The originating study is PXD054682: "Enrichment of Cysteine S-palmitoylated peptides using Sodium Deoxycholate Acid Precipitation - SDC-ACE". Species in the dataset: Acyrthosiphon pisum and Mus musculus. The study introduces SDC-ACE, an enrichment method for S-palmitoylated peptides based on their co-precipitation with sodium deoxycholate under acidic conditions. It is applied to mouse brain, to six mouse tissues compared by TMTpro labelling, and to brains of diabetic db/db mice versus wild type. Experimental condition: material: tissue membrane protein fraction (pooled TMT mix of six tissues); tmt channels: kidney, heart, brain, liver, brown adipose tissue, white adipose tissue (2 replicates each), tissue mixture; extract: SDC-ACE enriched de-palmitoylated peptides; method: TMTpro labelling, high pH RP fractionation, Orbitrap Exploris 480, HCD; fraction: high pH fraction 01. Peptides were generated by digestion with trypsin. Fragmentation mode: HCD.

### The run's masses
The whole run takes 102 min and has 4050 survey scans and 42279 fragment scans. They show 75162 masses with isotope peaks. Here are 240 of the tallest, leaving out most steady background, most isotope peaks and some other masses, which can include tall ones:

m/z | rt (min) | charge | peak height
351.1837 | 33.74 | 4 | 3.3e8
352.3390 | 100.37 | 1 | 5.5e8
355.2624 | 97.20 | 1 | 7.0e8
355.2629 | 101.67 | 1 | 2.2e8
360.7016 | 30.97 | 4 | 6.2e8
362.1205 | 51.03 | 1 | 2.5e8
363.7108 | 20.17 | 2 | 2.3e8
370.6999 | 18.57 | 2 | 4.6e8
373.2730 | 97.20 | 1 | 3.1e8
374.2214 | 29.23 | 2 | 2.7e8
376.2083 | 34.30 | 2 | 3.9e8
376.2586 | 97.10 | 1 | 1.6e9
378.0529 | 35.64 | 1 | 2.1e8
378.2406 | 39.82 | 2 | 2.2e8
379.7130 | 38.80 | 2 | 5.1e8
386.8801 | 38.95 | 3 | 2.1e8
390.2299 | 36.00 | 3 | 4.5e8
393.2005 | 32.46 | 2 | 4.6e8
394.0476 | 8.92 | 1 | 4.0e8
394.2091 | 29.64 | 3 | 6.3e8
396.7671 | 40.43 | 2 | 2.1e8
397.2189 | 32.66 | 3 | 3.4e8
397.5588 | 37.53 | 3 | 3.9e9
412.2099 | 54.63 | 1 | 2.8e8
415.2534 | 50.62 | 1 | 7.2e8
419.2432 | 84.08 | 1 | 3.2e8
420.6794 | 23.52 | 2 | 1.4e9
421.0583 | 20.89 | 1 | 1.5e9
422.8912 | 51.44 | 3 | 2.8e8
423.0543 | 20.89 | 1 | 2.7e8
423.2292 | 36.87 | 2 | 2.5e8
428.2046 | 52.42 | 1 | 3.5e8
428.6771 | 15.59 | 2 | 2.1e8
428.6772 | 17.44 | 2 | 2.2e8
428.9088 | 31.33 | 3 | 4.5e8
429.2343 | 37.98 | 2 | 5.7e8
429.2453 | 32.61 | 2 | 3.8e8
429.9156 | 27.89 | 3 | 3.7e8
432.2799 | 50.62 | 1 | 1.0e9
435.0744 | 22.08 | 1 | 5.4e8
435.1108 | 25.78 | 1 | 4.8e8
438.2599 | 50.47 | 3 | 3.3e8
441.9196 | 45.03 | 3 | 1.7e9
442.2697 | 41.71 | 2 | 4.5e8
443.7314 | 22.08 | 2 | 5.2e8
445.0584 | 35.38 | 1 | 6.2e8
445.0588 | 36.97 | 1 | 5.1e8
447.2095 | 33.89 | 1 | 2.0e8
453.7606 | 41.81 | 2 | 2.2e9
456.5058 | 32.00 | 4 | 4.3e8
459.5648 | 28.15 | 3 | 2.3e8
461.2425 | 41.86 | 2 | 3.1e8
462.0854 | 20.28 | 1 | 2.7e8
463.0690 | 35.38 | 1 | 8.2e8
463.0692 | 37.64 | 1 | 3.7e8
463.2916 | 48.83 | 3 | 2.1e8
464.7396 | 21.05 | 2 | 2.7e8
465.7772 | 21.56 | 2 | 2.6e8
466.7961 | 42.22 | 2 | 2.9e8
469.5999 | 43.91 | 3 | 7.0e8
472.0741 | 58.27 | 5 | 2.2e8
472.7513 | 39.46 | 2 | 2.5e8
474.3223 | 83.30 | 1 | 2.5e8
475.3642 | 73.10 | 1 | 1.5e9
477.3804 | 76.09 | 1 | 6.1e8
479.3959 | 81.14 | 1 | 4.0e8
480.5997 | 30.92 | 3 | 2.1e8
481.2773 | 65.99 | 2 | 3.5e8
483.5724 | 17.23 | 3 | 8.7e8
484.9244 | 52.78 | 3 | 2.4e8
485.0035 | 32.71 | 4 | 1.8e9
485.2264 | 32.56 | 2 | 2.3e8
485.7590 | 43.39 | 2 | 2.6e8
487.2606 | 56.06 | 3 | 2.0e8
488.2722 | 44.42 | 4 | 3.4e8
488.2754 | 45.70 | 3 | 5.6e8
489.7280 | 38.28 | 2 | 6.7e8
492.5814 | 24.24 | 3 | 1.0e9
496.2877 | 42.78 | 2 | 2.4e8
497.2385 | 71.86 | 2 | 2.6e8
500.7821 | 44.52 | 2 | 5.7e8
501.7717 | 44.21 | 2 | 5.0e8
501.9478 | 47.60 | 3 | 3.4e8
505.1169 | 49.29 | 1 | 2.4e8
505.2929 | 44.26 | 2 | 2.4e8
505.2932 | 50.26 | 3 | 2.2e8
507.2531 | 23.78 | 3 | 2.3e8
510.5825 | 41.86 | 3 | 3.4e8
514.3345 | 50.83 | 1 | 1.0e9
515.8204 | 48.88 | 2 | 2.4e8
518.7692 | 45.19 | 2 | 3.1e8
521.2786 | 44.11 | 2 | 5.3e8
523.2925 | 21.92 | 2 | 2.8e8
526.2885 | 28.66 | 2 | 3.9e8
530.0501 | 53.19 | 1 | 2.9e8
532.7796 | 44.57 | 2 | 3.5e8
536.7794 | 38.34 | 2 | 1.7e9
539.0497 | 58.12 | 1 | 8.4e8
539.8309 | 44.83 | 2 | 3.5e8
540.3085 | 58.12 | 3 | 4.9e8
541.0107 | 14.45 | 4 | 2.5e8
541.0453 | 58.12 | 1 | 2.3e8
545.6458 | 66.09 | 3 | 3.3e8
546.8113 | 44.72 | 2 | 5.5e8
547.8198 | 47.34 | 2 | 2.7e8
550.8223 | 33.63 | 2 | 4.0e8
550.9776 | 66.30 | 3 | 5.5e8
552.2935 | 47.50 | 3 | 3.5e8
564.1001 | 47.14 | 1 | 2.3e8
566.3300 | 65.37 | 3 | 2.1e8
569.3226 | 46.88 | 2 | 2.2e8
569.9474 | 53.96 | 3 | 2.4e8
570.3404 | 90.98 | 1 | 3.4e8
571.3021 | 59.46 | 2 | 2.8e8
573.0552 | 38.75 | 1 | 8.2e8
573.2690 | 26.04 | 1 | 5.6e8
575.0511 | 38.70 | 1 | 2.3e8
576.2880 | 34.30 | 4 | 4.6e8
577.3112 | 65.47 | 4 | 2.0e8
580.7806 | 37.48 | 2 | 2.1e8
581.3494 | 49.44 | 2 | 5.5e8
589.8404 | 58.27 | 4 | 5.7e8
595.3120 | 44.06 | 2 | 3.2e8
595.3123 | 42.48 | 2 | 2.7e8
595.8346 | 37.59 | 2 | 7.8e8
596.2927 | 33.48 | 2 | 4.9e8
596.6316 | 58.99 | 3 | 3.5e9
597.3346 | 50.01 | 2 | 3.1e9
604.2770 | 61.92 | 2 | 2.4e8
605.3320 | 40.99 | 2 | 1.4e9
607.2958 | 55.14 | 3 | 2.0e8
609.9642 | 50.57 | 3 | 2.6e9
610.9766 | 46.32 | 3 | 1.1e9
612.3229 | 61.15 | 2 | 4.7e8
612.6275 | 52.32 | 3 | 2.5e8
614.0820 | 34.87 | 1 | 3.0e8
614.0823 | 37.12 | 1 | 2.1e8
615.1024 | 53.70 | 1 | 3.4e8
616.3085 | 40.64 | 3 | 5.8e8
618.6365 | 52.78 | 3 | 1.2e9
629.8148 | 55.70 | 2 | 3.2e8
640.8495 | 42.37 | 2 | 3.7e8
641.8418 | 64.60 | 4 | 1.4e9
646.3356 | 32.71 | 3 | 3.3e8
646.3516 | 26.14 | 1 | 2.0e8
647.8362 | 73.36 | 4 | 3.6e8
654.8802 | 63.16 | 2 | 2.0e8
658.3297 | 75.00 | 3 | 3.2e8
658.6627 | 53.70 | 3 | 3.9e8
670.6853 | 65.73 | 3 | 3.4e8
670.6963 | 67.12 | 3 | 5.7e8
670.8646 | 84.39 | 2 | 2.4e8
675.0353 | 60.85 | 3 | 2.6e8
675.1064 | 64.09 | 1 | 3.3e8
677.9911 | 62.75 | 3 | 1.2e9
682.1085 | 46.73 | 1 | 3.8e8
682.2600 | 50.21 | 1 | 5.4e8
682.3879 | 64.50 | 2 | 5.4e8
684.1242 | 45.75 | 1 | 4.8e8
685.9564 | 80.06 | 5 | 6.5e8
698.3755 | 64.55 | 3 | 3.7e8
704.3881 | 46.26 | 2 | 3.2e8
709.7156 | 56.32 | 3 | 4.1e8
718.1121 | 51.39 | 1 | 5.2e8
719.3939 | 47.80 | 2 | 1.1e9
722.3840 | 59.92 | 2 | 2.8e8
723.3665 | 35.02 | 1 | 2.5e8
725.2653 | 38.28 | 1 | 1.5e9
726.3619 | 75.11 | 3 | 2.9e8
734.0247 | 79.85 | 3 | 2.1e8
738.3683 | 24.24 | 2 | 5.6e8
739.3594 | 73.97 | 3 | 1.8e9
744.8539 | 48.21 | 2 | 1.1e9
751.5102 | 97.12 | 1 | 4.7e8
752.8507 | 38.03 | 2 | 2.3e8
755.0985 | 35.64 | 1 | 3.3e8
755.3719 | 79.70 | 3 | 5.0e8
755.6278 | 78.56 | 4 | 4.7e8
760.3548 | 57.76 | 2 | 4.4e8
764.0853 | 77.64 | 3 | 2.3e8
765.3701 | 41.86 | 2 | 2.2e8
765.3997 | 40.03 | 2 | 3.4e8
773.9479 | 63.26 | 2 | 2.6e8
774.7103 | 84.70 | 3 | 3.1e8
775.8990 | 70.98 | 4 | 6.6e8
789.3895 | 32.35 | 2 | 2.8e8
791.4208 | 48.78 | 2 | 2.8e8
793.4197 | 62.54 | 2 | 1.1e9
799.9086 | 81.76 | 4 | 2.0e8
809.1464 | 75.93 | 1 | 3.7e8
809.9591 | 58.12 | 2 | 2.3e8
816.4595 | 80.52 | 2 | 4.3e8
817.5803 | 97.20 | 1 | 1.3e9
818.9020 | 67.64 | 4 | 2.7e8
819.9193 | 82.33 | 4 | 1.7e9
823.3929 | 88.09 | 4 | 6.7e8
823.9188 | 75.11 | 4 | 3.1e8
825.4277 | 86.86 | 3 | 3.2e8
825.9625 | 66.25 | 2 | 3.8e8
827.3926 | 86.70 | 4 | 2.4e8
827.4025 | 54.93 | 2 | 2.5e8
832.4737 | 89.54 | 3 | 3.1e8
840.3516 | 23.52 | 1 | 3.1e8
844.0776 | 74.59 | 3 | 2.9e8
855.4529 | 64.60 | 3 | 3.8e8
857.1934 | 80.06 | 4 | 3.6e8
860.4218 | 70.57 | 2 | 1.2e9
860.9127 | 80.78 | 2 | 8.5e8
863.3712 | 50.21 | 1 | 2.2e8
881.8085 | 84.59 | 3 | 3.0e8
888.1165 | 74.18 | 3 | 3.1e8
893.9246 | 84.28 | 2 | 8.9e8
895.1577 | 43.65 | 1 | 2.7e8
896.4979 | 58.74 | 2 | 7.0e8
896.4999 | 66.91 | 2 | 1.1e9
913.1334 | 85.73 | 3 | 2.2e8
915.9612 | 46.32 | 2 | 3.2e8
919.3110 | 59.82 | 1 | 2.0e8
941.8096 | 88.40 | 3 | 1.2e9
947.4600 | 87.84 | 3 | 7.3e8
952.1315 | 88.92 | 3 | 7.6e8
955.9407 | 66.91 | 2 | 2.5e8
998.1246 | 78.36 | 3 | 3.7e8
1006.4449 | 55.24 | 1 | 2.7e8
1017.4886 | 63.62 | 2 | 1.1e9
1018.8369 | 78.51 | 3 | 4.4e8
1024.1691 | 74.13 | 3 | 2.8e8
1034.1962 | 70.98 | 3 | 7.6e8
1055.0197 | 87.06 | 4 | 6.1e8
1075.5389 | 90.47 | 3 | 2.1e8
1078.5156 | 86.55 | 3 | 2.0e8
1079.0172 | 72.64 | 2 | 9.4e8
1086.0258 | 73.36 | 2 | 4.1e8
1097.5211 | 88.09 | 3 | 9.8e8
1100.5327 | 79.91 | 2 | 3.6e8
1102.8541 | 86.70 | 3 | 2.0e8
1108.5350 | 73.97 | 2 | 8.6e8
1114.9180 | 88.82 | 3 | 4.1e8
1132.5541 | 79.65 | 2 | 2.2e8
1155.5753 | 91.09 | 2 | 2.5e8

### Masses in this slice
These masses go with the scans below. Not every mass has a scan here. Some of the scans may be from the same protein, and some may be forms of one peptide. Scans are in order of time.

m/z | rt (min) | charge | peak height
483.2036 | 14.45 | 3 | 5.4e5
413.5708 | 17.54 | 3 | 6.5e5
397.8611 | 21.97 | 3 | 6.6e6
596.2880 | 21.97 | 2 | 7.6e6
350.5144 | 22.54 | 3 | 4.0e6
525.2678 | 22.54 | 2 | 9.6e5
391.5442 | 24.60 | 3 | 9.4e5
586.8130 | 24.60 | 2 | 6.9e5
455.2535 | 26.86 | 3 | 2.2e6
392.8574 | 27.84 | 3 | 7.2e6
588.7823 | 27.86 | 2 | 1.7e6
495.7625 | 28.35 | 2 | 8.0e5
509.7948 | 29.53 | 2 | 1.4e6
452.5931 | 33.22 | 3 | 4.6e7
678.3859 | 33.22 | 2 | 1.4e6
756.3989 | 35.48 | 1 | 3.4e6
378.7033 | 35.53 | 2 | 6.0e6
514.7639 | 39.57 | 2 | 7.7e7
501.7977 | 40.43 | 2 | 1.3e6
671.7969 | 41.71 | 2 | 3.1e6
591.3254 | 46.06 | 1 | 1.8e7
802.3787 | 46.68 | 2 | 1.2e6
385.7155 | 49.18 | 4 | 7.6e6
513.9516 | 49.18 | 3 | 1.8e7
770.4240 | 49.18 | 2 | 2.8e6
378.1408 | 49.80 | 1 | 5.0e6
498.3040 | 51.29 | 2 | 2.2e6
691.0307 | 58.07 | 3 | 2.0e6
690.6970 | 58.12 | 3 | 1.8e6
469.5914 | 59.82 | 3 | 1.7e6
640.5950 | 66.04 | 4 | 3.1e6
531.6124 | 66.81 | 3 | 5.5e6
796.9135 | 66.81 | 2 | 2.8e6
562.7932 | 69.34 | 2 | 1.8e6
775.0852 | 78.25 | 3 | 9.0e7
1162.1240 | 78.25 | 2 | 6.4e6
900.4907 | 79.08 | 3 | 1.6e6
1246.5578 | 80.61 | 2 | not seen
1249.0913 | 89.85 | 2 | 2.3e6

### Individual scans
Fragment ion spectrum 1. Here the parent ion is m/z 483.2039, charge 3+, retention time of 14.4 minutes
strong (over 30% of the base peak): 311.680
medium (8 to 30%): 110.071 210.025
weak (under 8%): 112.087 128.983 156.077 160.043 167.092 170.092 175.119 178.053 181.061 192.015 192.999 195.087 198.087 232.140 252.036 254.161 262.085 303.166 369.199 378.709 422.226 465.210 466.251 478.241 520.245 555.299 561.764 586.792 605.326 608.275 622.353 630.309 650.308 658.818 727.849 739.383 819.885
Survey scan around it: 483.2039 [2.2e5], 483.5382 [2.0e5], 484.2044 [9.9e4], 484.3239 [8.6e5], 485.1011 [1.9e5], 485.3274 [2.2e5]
Marked peaks:
H immonium	110.071
R-17 immonium	112.087
int. HG-28	167.092
y1	175.119
int. HG	195.087
b2-64	198.087
y2	232.140
int. PR	254.161
b2	262.085
y5-17(2+)	303.166
y5(2+)	311.680
y3	369.199
y9(2+)	520.245
y5-17	605.326
y5	622.353
Candidates, best first: {"NM(+15.99)M(+15.99)AAC(+57.02)DPRHGR": "near certain"}

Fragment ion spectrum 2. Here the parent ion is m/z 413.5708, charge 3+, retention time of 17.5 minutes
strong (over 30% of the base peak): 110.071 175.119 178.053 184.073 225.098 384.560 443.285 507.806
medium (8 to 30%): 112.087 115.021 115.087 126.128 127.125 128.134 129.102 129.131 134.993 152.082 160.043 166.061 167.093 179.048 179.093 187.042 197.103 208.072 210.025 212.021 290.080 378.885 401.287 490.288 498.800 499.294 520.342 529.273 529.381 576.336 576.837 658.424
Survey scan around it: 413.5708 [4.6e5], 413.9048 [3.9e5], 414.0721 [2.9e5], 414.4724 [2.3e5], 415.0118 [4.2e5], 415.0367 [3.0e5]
Marked peaks:
H immonium	110.071
R-17 immonium	112.087
y1	175.119
a2	197.103
b2	225.098
y9(3+)	384.560
y3	401.287
y7(2+)	443.285
y8-18(2+)	498.800
y8-17(2+)	499.294
y8(2+)	507.806
y4	529.381
y9(2+)	576.336
y9(2+) iso1	576.837
y5	658.424
Candidates, best first: {"SHEAREKLLR": "near certain"}

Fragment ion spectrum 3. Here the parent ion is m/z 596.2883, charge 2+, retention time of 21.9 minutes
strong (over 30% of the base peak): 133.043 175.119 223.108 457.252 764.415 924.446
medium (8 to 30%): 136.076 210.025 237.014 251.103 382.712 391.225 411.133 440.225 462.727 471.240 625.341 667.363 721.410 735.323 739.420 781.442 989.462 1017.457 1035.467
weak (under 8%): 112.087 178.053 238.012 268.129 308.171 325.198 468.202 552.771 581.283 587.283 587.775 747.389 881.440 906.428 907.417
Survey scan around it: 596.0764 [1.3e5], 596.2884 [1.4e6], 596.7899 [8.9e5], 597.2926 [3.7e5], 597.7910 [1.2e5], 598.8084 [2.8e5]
Marked peaks:
R-17 immonium	112.087
C(cam) immonium	133.043
Y immonium	136.076
y1	175.119
a2	223.108
b2	251.103
int. PAR	325.198
y7-17(2+)	382.712
y7(2+)	391.225
b3	411.133
y4-17	440.225
y4	457.252
y8-17(2+)	462.727
y8(2+)	471.240
y9(2+)	552.771
precursor-18(2+)	587.283
precursor-17(2+)	587.775
y6-17	667.363
b6	735.323
y7-17	764.415
y7	781.442
y8-17	924.446
a9	989.462
b9	1017.457
Candidates, best first: {"SYC(+57.02)PARPGQR": "near certain"}

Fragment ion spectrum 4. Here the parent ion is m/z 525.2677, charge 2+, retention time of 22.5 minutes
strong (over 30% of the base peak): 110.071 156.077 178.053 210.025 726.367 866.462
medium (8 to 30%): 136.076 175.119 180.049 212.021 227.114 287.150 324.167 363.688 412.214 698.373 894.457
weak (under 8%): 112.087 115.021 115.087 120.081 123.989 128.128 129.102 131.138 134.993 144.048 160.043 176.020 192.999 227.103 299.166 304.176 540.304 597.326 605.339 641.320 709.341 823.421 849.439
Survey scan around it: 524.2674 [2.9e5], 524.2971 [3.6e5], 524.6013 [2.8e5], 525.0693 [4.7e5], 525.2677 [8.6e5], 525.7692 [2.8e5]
Marked peaks:
H immonium	110.071
R-17 immonium	112.087
F immonium	120.081
y1	156.077
int. EP	227.103
y2	227.114
b2-17	287.150
b5(2+)	299.166
b2	304.176
y3	324.167
b6(2+)	363.688
b7(2+)	412.214
b4	540.304
b5	597.326
a6	698.373
b6-17	709.341
b6	726.367
b7	823.421
a8	866.462
b8	894.457
Candidates, best first: {"FRVHGEPAH": "near certain"}

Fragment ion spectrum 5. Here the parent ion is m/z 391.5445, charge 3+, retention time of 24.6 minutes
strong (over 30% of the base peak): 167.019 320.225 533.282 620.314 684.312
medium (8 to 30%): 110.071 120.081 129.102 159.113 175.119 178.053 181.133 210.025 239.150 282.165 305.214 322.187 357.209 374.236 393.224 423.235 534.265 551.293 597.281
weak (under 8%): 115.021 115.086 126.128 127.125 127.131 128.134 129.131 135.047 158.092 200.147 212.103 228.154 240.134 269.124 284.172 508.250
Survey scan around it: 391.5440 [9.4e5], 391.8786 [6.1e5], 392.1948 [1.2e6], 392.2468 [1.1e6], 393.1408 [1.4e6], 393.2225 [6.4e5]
Marked peaks:
b2-18(2+)	120.081
y1-17	158.092
y1	175.119
b2-18	239.150
b2-17	240.134
int. PNG	269.124
y2	322.187
y3	423.235
b5-17	508.250
y4-18	533.282
y4-17	534.265
y4	551.293
Candidates, best first: {"KQPNGPQTFR": "very likely"}

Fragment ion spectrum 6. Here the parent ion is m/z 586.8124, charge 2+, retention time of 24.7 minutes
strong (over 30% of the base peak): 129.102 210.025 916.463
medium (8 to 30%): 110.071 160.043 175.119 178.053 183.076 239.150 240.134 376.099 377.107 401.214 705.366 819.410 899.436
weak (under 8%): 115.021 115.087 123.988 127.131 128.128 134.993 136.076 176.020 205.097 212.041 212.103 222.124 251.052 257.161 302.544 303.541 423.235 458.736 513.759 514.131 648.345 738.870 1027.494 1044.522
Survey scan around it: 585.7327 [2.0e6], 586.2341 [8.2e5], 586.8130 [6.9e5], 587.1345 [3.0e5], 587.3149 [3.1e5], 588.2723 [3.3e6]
Marked peaks:
y1	175.119
int. PN	212.103
b2-18	239.150
b2-17	240.134
b2	257.161
y3	423.235
y8(2+)	458.736
y9-18(2+)	513.759
y5	648.345
y6	705.366
y7	819.410
y8-17	899.436
y8	916.463
y9-17	1027.494
y9	1044.522
Candidates, best first: {"KQPNGPQTFR": "near certain"}

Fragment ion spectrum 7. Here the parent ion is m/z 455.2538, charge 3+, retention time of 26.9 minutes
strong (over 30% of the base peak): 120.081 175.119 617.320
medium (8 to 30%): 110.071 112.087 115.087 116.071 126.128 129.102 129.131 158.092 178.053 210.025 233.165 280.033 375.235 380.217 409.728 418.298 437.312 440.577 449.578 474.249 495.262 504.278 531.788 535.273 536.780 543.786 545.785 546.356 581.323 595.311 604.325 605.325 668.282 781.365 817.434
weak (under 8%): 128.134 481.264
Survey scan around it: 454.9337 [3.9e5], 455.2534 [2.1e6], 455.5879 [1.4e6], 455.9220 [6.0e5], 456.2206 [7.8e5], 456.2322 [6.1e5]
Marked peaks:
R-17 immonium	112.087
F immonium	120.081
y1-17	158.092
y1	175.119
a2	233.165
y3	375.235
b6(2+)	380.217
y7(2+)	409.728
precursor-17(3+)	449.578
y8(2+)	474.249
b8(2+)	495.262
y4	504.278
b9-18(2+)	536.780
y9-17(2+)	543.786
b9(2+)	545.785
y5	605.325
y10-17(2+)	617.320
Candidates, best first: {"LFREGRTETVR": "near certain"}

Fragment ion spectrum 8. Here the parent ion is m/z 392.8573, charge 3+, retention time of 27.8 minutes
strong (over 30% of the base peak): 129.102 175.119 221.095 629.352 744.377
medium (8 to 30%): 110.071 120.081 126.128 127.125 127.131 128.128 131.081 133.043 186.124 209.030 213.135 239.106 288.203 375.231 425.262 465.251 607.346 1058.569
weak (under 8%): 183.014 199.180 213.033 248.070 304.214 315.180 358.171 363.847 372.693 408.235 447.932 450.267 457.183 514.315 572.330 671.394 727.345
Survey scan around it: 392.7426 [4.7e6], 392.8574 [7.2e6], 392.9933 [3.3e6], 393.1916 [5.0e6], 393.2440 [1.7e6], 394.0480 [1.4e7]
Marked peaks:
H immonium	110.071
F immonium	120.081
C(cam) immonium	133.043
y1	175.119
int. GK	186.124
y3(2+)	213.135
b2	248.070
y2	288.203
y5(2+)	315.180
int. GKDG	358.171
y9(3+)	363.847
y6(2+)	372.693
y3-17	408.235
y3	425.262
int. DGFH	457.183
y8(2+)	465.251
y4	572.330
y5	629.352
y6-17	727.345
y6	744.377
Candidates, best first: {"SC(+57.02)GKDGFHIR": "near certain"}

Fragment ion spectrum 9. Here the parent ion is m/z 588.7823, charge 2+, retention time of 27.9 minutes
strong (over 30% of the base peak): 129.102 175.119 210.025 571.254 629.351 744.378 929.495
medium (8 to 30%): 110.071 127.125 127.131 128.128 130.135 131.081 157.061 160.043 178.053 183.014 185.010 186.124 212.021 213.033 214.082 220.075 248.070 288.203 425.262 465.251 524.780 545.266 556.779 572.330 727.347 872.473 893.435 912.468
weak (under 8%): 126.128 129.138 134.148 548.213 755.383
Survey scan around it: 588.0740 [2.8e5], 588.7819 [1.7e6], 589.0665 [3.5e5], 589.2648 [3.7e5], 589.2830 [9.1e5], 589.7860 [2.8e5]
Same neutral mass as scan 8, at another charge and at about the same time. The peaks in common include that scan's b2, y1, y2, y3, y4, y5, y6 and y8(2+).
Marked peaks:
H immonium	110.071
y1	175.119
int. GK	186.124
a2	220.075
b2	248.070
y2	288.203
y3	425.262
y8(2+)	465.251
y9(2+)	545.266
b5	548.213
y4	572.330
y5	629.351
y6-17	727.347
y6	744.378
y7	872.473
y8-17	912.468
y8	929.495
Candidates, best first: {"SC(+57.02)GKDGFHIR": "near certain"}

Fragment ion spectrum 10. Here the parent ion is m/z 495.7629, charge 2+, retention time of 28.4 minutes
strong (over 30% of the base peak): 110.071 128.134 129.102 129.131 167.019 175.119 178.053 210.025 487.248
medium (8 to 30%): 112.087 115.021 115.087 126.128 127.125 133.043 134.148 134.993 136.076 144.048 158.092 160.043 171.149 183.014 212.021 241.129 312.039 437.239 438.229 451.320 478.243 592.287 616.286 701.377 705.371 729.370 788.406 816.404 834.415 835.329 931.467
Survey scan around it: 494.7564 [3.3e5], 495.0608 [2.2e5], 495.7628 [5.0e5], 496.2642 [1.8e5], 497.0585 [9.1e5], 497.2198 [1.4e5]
Marked peaks:
R-17 immonium	112.087
C(cam) immonium	133.043
y1-17	158.092
y1	175.119
precursor-17(2+)	487.248
y5	592.287
b5	616.286
a6	701.377
y6	705.371
b6	729.370
a7	788.406
b7	816.404
y7	834.415
Candidates, best first: {"RELGC(+57.02)LSR": "near certain"}

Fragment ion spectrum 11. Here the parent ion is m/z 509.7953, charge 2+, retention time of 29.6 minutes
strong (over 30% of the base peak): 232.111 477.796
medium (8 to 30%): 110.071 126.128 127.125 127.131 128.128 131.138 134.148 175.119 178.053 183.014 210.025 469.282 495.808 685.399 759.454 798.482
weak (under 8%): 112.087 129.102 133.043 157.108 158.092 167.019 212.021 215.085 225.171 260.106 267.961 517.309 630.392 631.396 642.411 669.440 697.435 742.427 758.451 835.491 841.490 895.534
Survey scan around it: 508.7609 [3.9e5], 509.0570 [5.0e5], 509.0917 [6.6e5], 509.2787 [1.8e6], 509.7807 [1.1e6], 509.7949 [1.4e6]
Marked peaks:
R-17 immonium	112.087
y1-18	157.108
y1-17	158.092
y1	175.119
precursor-64(2+)	477.796
a6	669.440
y6-64	685.399
b6	697.435
y7-64	798.482
Candidates, best first: {"RIILSNM(+15.99)R": "very likely"}

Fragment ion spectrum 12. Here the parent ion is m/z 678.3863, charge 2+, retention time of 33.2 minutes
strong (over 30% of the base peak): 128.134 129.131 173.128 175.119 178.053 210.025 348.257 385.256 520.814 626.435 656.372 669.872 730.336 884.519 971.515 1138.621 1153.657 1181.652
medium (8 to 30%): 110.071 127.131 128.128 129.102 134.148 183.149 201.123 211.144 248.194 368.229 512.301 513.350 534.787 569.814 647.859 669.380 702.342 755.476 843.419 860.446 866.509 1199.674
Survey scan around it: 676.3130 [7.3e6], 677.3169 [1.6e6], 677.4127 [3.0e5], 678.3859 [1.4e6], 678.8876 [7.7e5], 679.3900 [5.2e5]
Marked peaks:
a2	173.128
y1	175.119
int. PI-28	183.149
b2	201.123
int. PI	211.144
y3-17	368.229
y3	385.256
y8-17(2+)	512.301
y4	513.350
y8(2+)	520.814
b9(2+)	534.787
y9-17(2+)	569.814
y5	626.435
precursor-18(2+)	669.380
precursor-17(2+)	669.872
a6	702.342
b6	730.336
y6	755.476
b7	843.419
y7-18	866.509
y7	884.519
b8	971.515
y9-17	1138.621
a10	1153.657
b10	1181.652
Candidates, best first: {"TVDREELKPIR": "near certain"}

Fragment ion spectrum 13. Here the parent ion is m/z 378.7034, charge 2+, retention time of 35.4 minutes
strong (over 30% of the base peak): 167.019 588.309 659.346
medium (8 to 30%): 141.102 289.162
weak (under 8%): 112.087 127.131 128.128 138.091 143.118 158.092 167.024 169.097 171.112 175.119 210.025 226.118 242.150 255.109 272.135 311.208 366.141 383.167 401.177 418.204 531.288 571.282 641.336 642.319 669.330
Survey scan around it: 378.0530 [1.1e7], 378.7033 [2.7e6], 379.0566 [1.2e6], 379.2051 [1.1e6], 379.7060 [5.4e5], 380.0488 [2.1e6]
Marked peaks:
R-17 immonium	112.087
a2	141.102
int. GL-28	143.118
y1-17	158.092
b2	169.097
int. GL	171.112
y1	175.119
b3	226.118
int. AGL	242.150
y2-17	272.135
y2	289.162
y3-17	401.177
y3	418.204
y4	531.288
y5-17	571.282
y5	588.309
y6-18	641.336
y6-17	642.319
y6	659.346
Candidates, best first: {"PAGLENR": "near certain"}

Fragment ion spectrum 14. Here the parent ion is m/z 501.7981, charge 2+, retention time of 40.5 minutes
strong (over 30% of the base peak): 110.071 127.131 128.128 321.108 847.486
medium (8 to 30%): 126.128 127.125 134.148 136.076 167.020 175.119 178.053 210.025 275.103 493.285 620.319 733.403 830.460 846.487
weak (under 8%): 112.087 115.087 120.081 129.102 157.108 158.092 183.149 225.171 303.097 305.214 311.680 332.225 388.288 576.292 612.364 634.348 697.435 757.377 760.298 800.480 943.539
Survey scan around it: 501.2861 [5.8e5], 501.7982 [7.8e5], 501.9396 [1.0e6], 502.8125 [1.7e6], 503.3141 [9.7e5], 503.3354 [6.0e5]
Marked peaks:
R-17 immonium	112.087
y1-18	157.108
y1-17	158.092
y1	175.119
precursor-17(2+)	493.285
y5	620.319
b6	697.435
y6	733.403
y7	846.487
Candidates, best first: {"RIILSNMR": "very likely"}

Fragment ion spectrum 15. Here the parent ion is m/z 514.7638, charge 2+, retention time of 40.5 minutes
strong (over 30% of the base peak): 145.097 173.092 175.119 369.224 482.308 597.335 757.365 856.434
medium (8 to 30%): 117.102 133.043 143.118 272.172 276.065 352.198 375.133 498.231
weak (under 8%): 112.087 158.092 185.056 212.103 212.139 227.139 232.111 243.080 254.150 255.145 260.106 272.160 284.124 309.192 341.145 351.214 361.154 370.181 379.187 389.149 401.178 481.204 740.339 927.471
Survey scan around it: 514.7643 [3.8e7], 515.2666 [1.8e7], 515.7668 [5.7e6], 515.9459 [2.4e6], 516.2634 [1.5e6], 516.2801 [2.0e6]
Marked peaks:
R-17 immonium	112.087
C(cam) immonium	133.043
a2	145.097
y1-17	158.092
b2	173.092
y1	175.119
int. VC(+57.02)-28	232.111
b3-18	254.150
y2-17	255.145
int. VC(+57.02)	260.106
b3	272.160
y2	272.172
int. C(+57.02)D	276.065
y3-18	351.214
y3-17	352.198
y3	369.224
y6-18(2+)	370.181
int. VC(+57.02)D	375.133
y6(2+)	379.187
int. C(+57.02)DI	389.149
y4	482.308
y5	597.335
y6-17	740.339
y7	856.434
y8	927.471
Candidates, best first: {"TAVC(+57.02)DIPPR": "near certain"}

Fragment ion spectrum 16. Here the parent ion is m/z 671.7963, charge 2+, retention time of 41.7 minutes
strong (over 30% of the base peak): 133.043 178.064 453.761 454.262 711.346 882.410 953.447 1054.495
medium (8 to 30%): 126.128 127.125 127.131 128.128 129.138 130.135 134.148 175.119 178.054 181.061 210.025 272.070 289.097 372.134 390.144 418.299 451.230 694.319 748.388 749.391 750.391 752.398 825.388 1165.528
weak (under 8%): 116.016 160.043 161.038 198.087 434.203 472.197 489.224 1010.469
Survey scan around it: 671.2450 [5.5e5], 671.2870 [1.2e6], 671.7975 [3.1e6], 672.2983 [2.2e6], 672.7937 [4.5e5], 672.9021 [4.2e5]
Marked peaks:
a1	133.043
y1	175.119
b2-17	272.070
b2	289.097
b3-18	372.134
b3	390.144
y3-17	434.203
y3	451.230
y5-17	694.319
y5	711.346
y6	825.388
y7	882.410
y8	953.447
y9	1054.495
y10-17	1165.528
Candidates, best first: {"C(+57.02)QTAGNPYFER": "near certain"}

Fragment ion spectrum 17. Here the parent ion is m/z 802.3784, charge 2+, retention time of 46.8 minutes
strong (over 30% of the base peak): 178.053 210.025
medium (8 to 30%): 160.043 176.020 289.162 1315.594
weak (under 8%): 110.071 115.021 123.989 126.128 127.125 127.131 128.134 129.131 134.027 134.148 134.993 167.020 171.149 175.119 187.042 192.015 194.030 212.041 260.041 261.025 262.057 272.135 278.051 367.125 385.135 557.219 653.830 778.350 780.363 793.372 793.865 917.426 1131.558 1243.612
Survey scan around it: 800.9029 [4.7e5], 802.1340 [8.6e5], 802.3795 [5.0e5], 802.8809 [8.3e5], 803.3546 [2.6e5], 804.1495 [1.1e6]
Marked peaks:
y1	175.119
y2-17	272.135
y2	289.162
b4-18	367.125
b4	385.135
b6	557.219
y11(2+)	653.830
y6	778.350
precursor-18(2+)	793.372
precursor-17(2+)	793.865
y7-17	917.426
y9-17	1131.558
b12	1315.594
Candidates, best first: {"(-17.03)-QGESATLRC(+57.02)TIDNR": "very likely"}

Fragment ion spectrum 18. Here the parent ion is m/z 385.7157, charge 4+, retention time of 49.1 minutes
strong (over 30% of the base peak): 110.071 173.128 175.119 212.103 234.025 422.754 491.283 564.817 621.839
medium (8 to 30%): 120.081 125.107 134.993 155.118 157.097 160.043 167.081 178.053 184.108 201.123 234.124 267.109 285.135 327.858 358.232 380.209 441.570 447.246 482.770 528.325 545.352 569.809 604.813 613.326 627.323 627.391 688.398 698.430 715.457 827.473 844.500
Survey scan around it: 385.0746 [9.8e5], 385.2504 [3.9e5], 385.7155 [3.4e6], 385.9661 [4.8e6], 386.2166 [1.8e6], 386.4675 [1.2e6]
Marked peaks:
H immonium	110.071
F immonium	120.081
a2	173.128
y1	175.119
int. PN-28	184.108
b2	201.123
int. PN	212.103
int. HE	267.109
int. FH	285.135
y8(3+)	327.858
y6(2+)	358.232
y7(2+)	422.754
y11(3+)	447.246
y8-17(2+)	482.770
y8(2+)	491.283
y4-17	528.325
y4	545.352
y9(2+)	564.817
y10-17(2+)	613.326
y10(2+)	621.839
y5-17	627.391
y6-17	698.430
y6	715.457
y7-17	827.473
y7	844.500
Candidates, best first: {"LSPNFHEAVTLRR": "near certain"}

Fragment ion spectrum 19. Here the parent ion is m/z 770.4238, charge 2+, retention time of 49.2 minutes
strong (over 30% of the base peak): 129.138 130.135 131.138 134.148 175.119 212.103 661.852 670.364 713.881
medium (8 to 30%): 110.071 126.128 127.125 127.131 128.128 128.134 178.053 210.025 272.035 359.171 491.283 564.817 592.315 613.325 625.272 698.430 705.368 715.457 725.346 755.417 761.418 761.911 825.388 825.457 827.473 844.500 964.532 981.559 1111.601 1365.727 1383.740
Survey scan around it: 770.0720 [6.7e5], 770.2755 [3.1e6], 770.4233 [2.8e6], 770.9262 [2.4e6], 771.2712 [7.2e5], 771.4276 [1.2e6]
The same neutral mass as scan 18, at another charge and at about the same time. The peaks in common include that scan's y1, y6, y7, y8(2+) and y9(2+).
Marked peaks:
H immonium	110.071
y1	175.119
int. PN	212.103
int. PNF	359.171
y8(2+)	491.283
y9(2+)	564.817
y10-17(2+)	613.325
int. PNFHE	625.272
y11-17(2+)	661.852
y11(2+)	670.364
y6-17	698.430
y12-17(2+)	705.368
y12(2+)	713.881
y6	715.457
precursor-18(2+)	761.418
precursor-17(2+)	761.911
b7	825.388
y7-17	827.473
y7	844.500
y8-17	964.532
y8	981.559
y9-17	1111.601
b12	1365.727
Candidates, best first: {"LSPNFHEAVTLRR": "near certain"}

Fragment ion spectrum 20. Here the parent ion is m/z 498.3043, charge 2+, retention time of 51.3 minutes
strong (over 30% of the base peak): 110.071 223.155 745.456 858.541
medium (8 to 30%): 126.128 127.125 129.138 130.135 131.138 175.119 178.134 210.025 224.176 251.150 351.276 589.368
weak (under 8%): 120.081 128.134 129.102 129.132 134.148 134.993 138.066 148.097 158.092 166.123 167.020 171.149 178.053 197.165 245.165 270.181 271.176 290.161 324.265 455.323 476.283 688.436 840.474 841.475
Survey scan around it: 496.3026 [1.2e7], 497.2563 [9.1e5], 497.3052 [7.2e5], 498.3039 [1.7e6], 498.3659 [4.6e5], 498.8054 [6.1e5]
Marked peaks:
H immonium	110.071
y1-17	158.092
y1	175.119
a2	223.155
b2	251.150
int. LGV	270.181
y2-17	271.176
b3-18	290.161
y4	476.283
y5	589.368
y6	688.436
y7	745.456
y8	858.541
Candidates, best first: {"HLGVLSTLR": "near certain"}

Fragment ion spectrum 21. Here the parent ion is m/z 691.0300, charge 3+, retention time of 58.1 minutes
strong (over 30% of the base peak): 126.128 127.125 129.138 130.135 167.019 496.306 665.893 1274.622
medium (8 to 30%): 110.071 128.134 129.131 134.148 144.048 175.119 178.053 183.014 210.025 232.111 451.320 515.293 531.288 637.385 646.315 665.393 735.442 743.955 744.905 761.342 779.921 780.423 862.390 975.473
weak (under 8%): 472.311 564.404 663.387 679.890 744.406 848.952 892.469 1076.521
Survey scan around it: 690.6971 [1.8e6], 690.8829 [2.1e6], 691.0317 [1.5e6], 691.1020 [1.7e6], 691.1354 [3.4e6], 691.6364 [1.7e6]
Marked peaks:
H immonium	110.071
y1	175.119
y9(2+)	515.293
y13(2+)	744.406
y13(2+) iso1	744.905
y14(2+)	779.921
y14(2+) iso1	780.423
Candidates, best first: {"SSLSHAMVIDSRNSSILPR isolated at M+1": "toss-up"}

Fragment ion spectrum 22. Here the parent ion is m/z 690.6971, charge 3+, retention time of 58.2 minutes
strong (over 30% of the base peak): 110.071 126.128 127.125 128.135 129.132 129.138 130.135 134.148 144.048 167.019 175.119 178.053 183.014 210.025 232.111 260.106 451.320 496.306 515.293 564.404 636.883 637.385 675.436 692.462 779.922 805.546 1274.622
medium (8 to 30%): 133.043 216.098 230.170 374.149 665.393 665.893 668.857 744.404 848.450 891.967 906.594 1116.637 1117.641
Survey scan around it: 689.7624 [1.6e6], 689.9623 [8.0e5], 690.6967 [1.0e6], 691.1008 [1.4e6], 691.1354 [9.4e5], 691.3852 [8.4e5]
Marked peaks:
H immonium	110.071
y1	175.119
y9(2+)	515.293
y13(2+)	744.404
y14(2+)	779.922
y15(2+)	848.450
y16(2+)	891.967
Candidates, best first: {"SSLSHAMVIDSRNSSILPR": "very likely"}

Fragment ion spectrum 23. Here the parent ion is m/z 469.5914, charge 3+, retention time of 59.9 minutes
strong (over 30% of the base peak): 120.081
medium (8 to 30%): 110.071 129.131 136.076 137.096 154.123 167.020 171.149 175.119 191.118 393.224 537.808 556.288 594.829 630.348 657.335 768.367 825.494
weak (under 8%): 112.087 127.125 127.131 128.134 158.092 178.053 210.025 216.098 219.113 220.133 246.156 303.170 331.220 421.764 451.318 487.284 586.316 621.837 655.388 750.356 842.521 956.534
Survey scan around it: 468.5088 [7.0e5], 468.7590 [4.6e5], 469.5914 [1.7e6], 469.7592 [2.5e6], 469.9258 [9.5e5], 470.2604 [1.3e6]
Marked peaks:
R-17 immonium	112.087
F immonium	120.081
y1-17	158.092
y1	175.119
a2	191.118
int. NT	216.098
b2	219.113
y2	331.220
y7(2+)	421.764
y8(2+)	487.284
y9(2+)	537.808
y10-17(2+)	586.316
y10(2+)	594.829
y11-17(2+)	621.837
y11(2+)	630.348
y5-17	655.388
y7-17	825.494
y7	842.521
y8-17	956.534
Candidates, best first: {"FANTMGLVIERR": "near certain"}

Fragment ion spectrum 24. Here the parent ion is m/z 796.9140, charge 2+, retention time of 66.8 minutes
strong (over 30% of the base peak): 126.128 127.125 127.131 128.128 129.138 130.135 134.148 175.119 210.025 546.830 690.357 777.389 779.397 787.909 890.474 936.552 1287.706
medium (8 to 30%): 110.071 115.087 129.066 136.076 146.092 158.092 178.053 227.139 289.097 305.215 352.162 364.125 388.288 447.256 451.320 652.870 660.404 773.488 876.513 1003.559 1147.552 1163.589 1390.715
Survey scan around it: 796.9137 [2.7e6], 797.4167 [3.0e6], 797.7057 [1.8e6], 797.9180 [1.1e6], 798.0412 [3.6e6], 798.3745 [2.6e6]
Marked peaks:
Y immonium	136.076
y1-17	158.092
y1	175.119
b2	289.097
y9(2+)	546.830
y11(2+)	652.870
y6	660.404
y7	773.488
precursor-18(2+)	787.909
y8	936.552
b9	1147.552
y11-17	1287.706
Candidates, best first: {"QC(+57.02)PDRYLTLLSAR": "near certain"}

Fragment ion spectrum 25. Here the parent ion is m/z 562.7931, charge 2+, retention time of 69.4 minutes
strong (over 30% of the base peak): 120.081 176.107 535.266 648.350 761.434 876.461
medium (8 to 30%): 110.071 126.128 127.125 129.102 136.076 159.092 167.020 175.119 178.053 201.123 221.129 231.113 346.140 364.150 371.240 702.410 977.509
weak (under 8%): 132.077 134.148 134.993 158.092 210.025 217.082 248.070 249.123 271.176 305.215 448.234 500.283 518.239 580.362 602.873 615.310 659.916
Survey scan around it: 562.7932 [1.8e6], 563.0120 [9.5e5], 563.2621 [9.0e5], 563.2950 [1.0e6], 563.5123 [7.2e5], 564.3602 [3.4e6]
Marked peaks:
F immonium	120.081
y1-17	158.092
y1	175.119
int. IS	201.123
int. TD	217.082
a2	221.129
b2-18	231.113
int. SC(+57.02)	248.070
b2	249.123
y2-17	271.176
b3-18	346.140
b3	364.150
y3	448.234
y4-17	518.239
y4	535.266
y5	648.350
y6	761.434
y7	876.461
y8	977.509
Candidates, best first: {"FTDLISC(+57.02)IR": "near certain"}

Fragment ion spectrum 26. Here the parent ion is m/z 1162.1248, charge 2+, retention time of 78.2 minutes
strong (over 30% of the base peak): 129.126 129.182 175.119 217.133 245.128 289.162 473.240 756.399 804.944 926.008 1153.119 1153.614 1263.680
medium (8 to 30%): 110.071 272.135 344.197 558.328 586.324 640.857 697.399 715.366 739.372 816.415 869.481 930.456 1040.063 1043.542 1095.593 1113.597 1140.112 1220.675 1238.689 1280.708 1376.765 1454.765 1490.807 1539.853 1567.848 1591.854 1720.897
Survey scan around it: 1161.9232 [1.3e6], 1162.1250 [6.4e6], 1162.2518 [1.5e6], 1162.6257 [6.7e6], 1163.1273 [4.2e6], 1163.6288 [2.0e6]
Marked peaks:
y1	175.119
a2	217.133
b2	245.128
y2-17	272.135
y2	289.162
b3	344.197
b4	473.240
a5	558.328
b5	586.324
y12(2+)	640.857
y13(2+)	697.399
b6	715.366
y7-17	739.372
y7	756.399
y15(2+)	804.944
b7	816.415
y8	869.481
y17(2+)	926.008
b8	930.456
y19(2+)	1040.063
b9	1043.542
y10-17	1095.593
y20(2+)	1113.597
precursor-18(2+)	1153.119
precursor-17(2+)	1153.614
y12-17	1263.680
y12	1280.708
y13-17	1376.765
b13	1454.765
y14-17	1490.807
a14	1539.853
b14	1567.848
y15-17	1591.854
y16-17	1720.897
Candidates, best first: {"PFVELETNLPASRIPAGLENR": "near certain"}

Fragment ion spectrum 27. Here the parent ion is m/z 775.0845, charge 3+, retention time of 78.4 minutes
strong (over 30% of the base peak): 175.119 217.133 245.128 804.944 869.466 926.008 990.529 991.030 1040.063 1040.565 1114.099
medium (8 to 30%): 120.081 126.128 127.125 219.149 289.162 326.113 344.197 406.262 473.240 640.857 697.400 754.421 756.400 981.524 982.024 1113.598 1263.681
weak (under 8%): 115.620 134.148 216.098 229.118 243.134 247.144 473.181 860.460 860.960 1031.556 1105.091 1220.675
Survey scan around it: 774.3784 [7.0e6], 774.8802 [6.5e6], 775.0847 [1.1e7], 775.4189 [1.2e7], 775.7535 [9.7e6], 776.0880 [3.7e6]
The same neutral mass as scan 26, in a different charge state and at about the same time. Recurring here: that scan's y2, y7, y12(2+), y13(2+), y15(2+), y17(2+), y19(2+) and y20(2+).
Marked peaks:
F immonium	120.081
y1	175.119
int. TN	216.098
a2	217.133
int. FV-28	219.149
int. VE	229.118
int. EL	243.134
b2	245.128
int. FV	247.144
y2	289.162
b3	344.197
b4	473.240
y12(2+)	640.857
y13(2+)	697.400
y14(2+)	754.421
y7	756.400
y15(2+)	804.944
y16-18(2+)	860.460
y16-17(2+)	860.960
y16(2+)	869.466
y17(2+)	926.008
y18-18(2+)	981.524
y18-17(2+)	982.024
y18(2+)	990.529
y18(2+) iso1	991.030
y19-17(2+)	1031.556
y19(2+)	1040.063
y19(2+) iso1	1040.565
y20-17(2+)	1105.091
y20(2+)	1113.598
y20(2+) iso1	1114.099
y12-17	1263.681
Candidates, best first: {"PFVELETNLPASRIPAGLENR": "near certain"}

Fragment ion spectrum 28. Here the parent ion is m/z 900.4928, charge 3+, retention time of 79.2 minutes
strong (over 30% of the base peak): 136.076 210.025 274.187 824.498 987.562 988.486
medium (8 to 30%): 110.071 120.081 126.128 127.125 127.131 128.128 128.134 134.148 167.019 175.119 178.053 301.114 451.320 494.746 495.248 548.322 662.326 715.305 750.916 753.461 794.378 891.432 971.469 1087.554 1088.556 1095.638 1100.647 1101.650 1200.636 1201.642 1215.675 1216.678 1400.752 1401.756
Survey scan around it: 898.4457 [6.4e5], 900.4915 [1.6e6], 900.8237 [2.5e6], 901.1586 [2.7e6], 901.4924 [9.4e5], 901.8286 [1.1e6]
Marked peaks:
Y immonium	136.076
y1	175.119
y2	274.187
int. DGQ	301.114
y9(2+)	494.746
y9(2+) iso1	495.248
b7	753.461
y7	794.378
b8	824.498
y8	891.432
b9	987.562
y9	988.486
y10	1087.554
y10 iso1	1088.556
b10	1100.647
y11	1200.636
b11	1215.675
b11 iso1	1216.678
b13	1400.752
Candidates, best first: {"VVLRGEVAYIDGQVLVPPGYGQDVR": "near certain"}

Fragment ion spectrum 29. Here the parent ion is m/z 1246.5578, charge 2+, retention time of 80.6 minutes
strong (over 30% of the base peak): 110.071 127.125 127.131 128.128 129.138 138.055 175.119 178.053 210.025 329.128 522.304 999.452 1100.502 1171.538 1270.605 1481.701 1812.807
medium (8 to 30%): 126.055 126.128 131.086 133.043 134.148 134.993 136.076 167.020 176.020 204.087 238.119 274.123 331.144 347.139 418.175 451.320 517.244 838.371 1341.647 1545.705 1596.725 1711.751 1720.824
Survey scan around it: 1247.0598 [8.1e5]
Marked peaks:
C(cam) immonium	133.043
y1	175.119
b3-18	329.128
int. C(+57.02)LG	331.144
b3	347.139
int. SC(+57.02)LG	418.175
b5	517.244
y4	522.304
y6-17	838.371
y8	999.452
y9	1100.502
y10	1171.538
y11	1270.605
y12	1341.647
y14-64	1481.701
y14	1545.705
y15-64	1596.725
y16-64	1711.751
y17-64	1812.807
Candidates, best first: {"VSC(+57.02)LGVTDDGM(+15.99)AVATGSW(+31.99)DSFLR": "toss-up"}

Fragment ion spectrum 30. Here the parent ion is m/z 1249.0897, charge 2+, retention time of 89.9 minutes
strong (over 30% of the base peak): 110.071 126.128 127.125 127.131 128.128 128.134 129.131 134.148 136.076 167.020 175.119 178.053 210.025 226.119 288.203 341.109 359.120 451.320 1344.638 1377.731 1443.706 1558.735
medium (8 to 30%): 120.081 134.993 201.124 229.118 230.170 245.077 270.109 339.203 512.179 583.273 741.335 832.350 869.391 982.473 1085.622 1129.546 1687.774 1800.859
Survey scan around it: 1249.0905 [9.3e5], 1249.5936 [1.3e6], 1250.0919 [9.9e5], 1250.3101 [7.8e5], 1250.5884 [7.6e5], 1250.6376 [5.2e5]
Marked peaks:
F immonium	120.081
y1	175.119
b2	245.077
int. IPQ	339.203
b3-18	341.109
b3	359.120
int. PQLED	583.273
y6	741.335
y7	869.391
y8	982.473
y9	1129.546
y11	1344.638
y12	1443.706
y13	1558.735
y14	1687.774
y15	1800.859
Candidates, best first: {"EDNIPQLEDVSQFLQTC(+57.02)TGFR": "near certain"}

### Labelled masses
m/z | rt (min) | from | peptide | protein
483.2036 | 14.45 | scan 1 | NM(+15.99)M(+15.99)AAC(+57.02)DPRHGR | Tubb4a (or a close relative)
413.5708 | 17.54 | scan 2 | SHEAREKLLR | Samm50
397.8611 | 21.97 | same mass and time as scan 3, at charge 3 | SYC(+57.02)PARPGQR | Hspa12b
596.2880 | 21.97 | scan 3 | SYC(+57.02)PARPGQR | Hspa12b
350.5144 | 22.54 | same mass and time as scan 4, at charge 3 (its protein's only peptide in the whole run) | FRVHGEPAH | Sun2 (rests on one peptide)
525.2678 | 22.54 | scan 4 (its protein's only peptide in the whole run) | FRVHGEPAH | Sun2 (rests on one peptide)
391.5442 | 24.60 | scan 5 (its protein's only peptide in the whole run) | KQPNGPQTFR | C2cd2 (rests on one peptide)
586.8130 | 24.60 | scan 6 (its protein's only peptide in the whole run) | KQPNGPQTFR | C2cd2 (rests on one peptide)
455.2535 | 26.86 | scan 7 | LFREGRTETVR | Cpt1a
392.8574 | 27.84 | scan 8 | SC(+57.02)GKDGFHIR | Rpl10l (or a close relative)
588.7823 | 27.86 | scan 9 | SC(+57.02)GKDGFHIR | Rpl10l (or a close relative)
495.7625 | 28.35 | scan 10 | RELGC(+57.02)LSR | Samm50
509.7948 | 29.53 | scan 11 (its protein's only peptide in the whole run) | RIILSNM(+15.99)R | Iqsec2 (rests on one peptide)
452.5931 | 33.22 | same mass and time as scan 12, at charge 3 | TVDREELKPIR | Cpt1a
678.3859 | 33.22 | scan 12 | TVDREELKPIR | Cpt1a
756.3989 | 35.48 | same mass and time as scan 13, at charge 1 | PAGLENR | Ddt
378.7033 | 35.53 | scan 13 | PAGLENR | Ddt
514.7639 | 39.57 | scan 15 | TAVC(+57.02)DIPPR | Tubb4a (or a close relative)
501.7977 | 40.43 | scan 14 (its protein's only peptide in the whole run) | RIILSNMR | Iqsec2 (rests on one peptide)
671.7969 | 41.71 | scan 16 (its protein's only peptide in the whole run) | C(+57.02)QTAGNPYFER | Dolk (rests on one peptide)
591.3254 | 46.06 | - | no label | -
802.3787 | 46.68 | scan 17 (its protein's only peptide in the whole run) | (-17.03)-QGESATLRC(+57.02)TIDNR | Ntm (rests on one peptide)
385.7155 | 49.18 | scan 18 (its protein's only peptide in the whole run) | LSPNFHEAVTLRR | Ptgr3 (rests on one peptide)
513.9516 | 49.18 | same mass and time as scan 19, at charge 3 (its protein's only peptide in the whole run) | LSPNFHEAVTLRR | Ptgr3 (rests on one peptide)
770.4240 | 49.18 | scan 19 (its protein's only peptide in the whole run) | LSPNFHEAVTLRR | Ptgr3 (rests on one peptide)
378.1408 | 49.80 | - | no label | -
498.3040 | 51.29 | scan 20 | HLGVLSTLR | Slc25a16
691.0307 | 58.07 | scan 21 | SSLSHAMVIDSRNSSILPR isolated at M+1 (uncertain) | Samm50, if the peptide is right
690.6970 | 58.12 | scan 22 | SSLSHAMVIDSRNSSILPR | Samm50
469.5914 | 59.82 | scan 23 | FANTMGLVIERR | Haao
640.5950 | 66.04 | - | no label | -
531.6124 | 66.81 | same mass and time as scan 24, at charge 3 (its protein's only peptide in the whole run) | QC(+57.02)PDRYLTLLSAR | Slc44a2 (rests on one peptide)
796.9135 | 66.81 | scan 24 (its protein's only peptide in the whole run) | QC(+57.02)PDRYLTLLSAR | Slc44a2 (rests on one peptide)
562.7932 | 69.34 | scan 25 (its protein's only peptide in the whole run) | FTDLISC(+57.02)IR | Srgap1 (rests on one peptide)
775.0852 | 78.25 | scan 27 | PFVELETNLPASRIPAGLENR | Ddt
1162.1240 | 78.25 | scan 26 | PFVELETNLPASRIPAGLENR | Ddt
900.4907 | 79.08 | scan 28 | VVLRGEVAYIDGQVLVPPGYGQDVR | Cad
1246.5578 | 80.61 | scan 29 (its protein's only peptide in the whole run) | VSC(+57.02)LGVTDDGM(+15.99)AVATGSW(+31.99)DSFLR (only a guess) | Gnb4, if the peptide is right (rests on one peptide)
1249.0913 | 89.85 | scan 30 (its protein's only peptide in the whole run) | EDNIPQLEDVSQFLQTC(+57.02)TGFR | Pah (rests on one peptide)

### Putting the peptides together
- Scans 1 and 15: 2 peptides of Tubulin beta-4A chain (Tubb4a, Q9D6F9). These scans cover residues 298-309 and 351-359 of its 444 residues. Each could also come from a close relative.
- Scans 2, 10 and 22: 3 peptides of Sorting and assembly machinery component 50 homolog (Samm50, Q8BGH2). These scans cover residues 83-92, 233-240 and 256-274 of its 469 residues. Scan 21 may belong here too.
- Scans 7 and 12: 2 peptides of Carnitine O-palmitoyltransferase 1, liver isoform (Cpt1a, P97742). These scans cover residues 285-295 and 596-606 of its 773 residues.
- Scans 13, 26 and 27: 2 peptides of D-dopachrome decarboxylase (Ddt, O35215). These scans cover residues 2-22 of its 118 residues.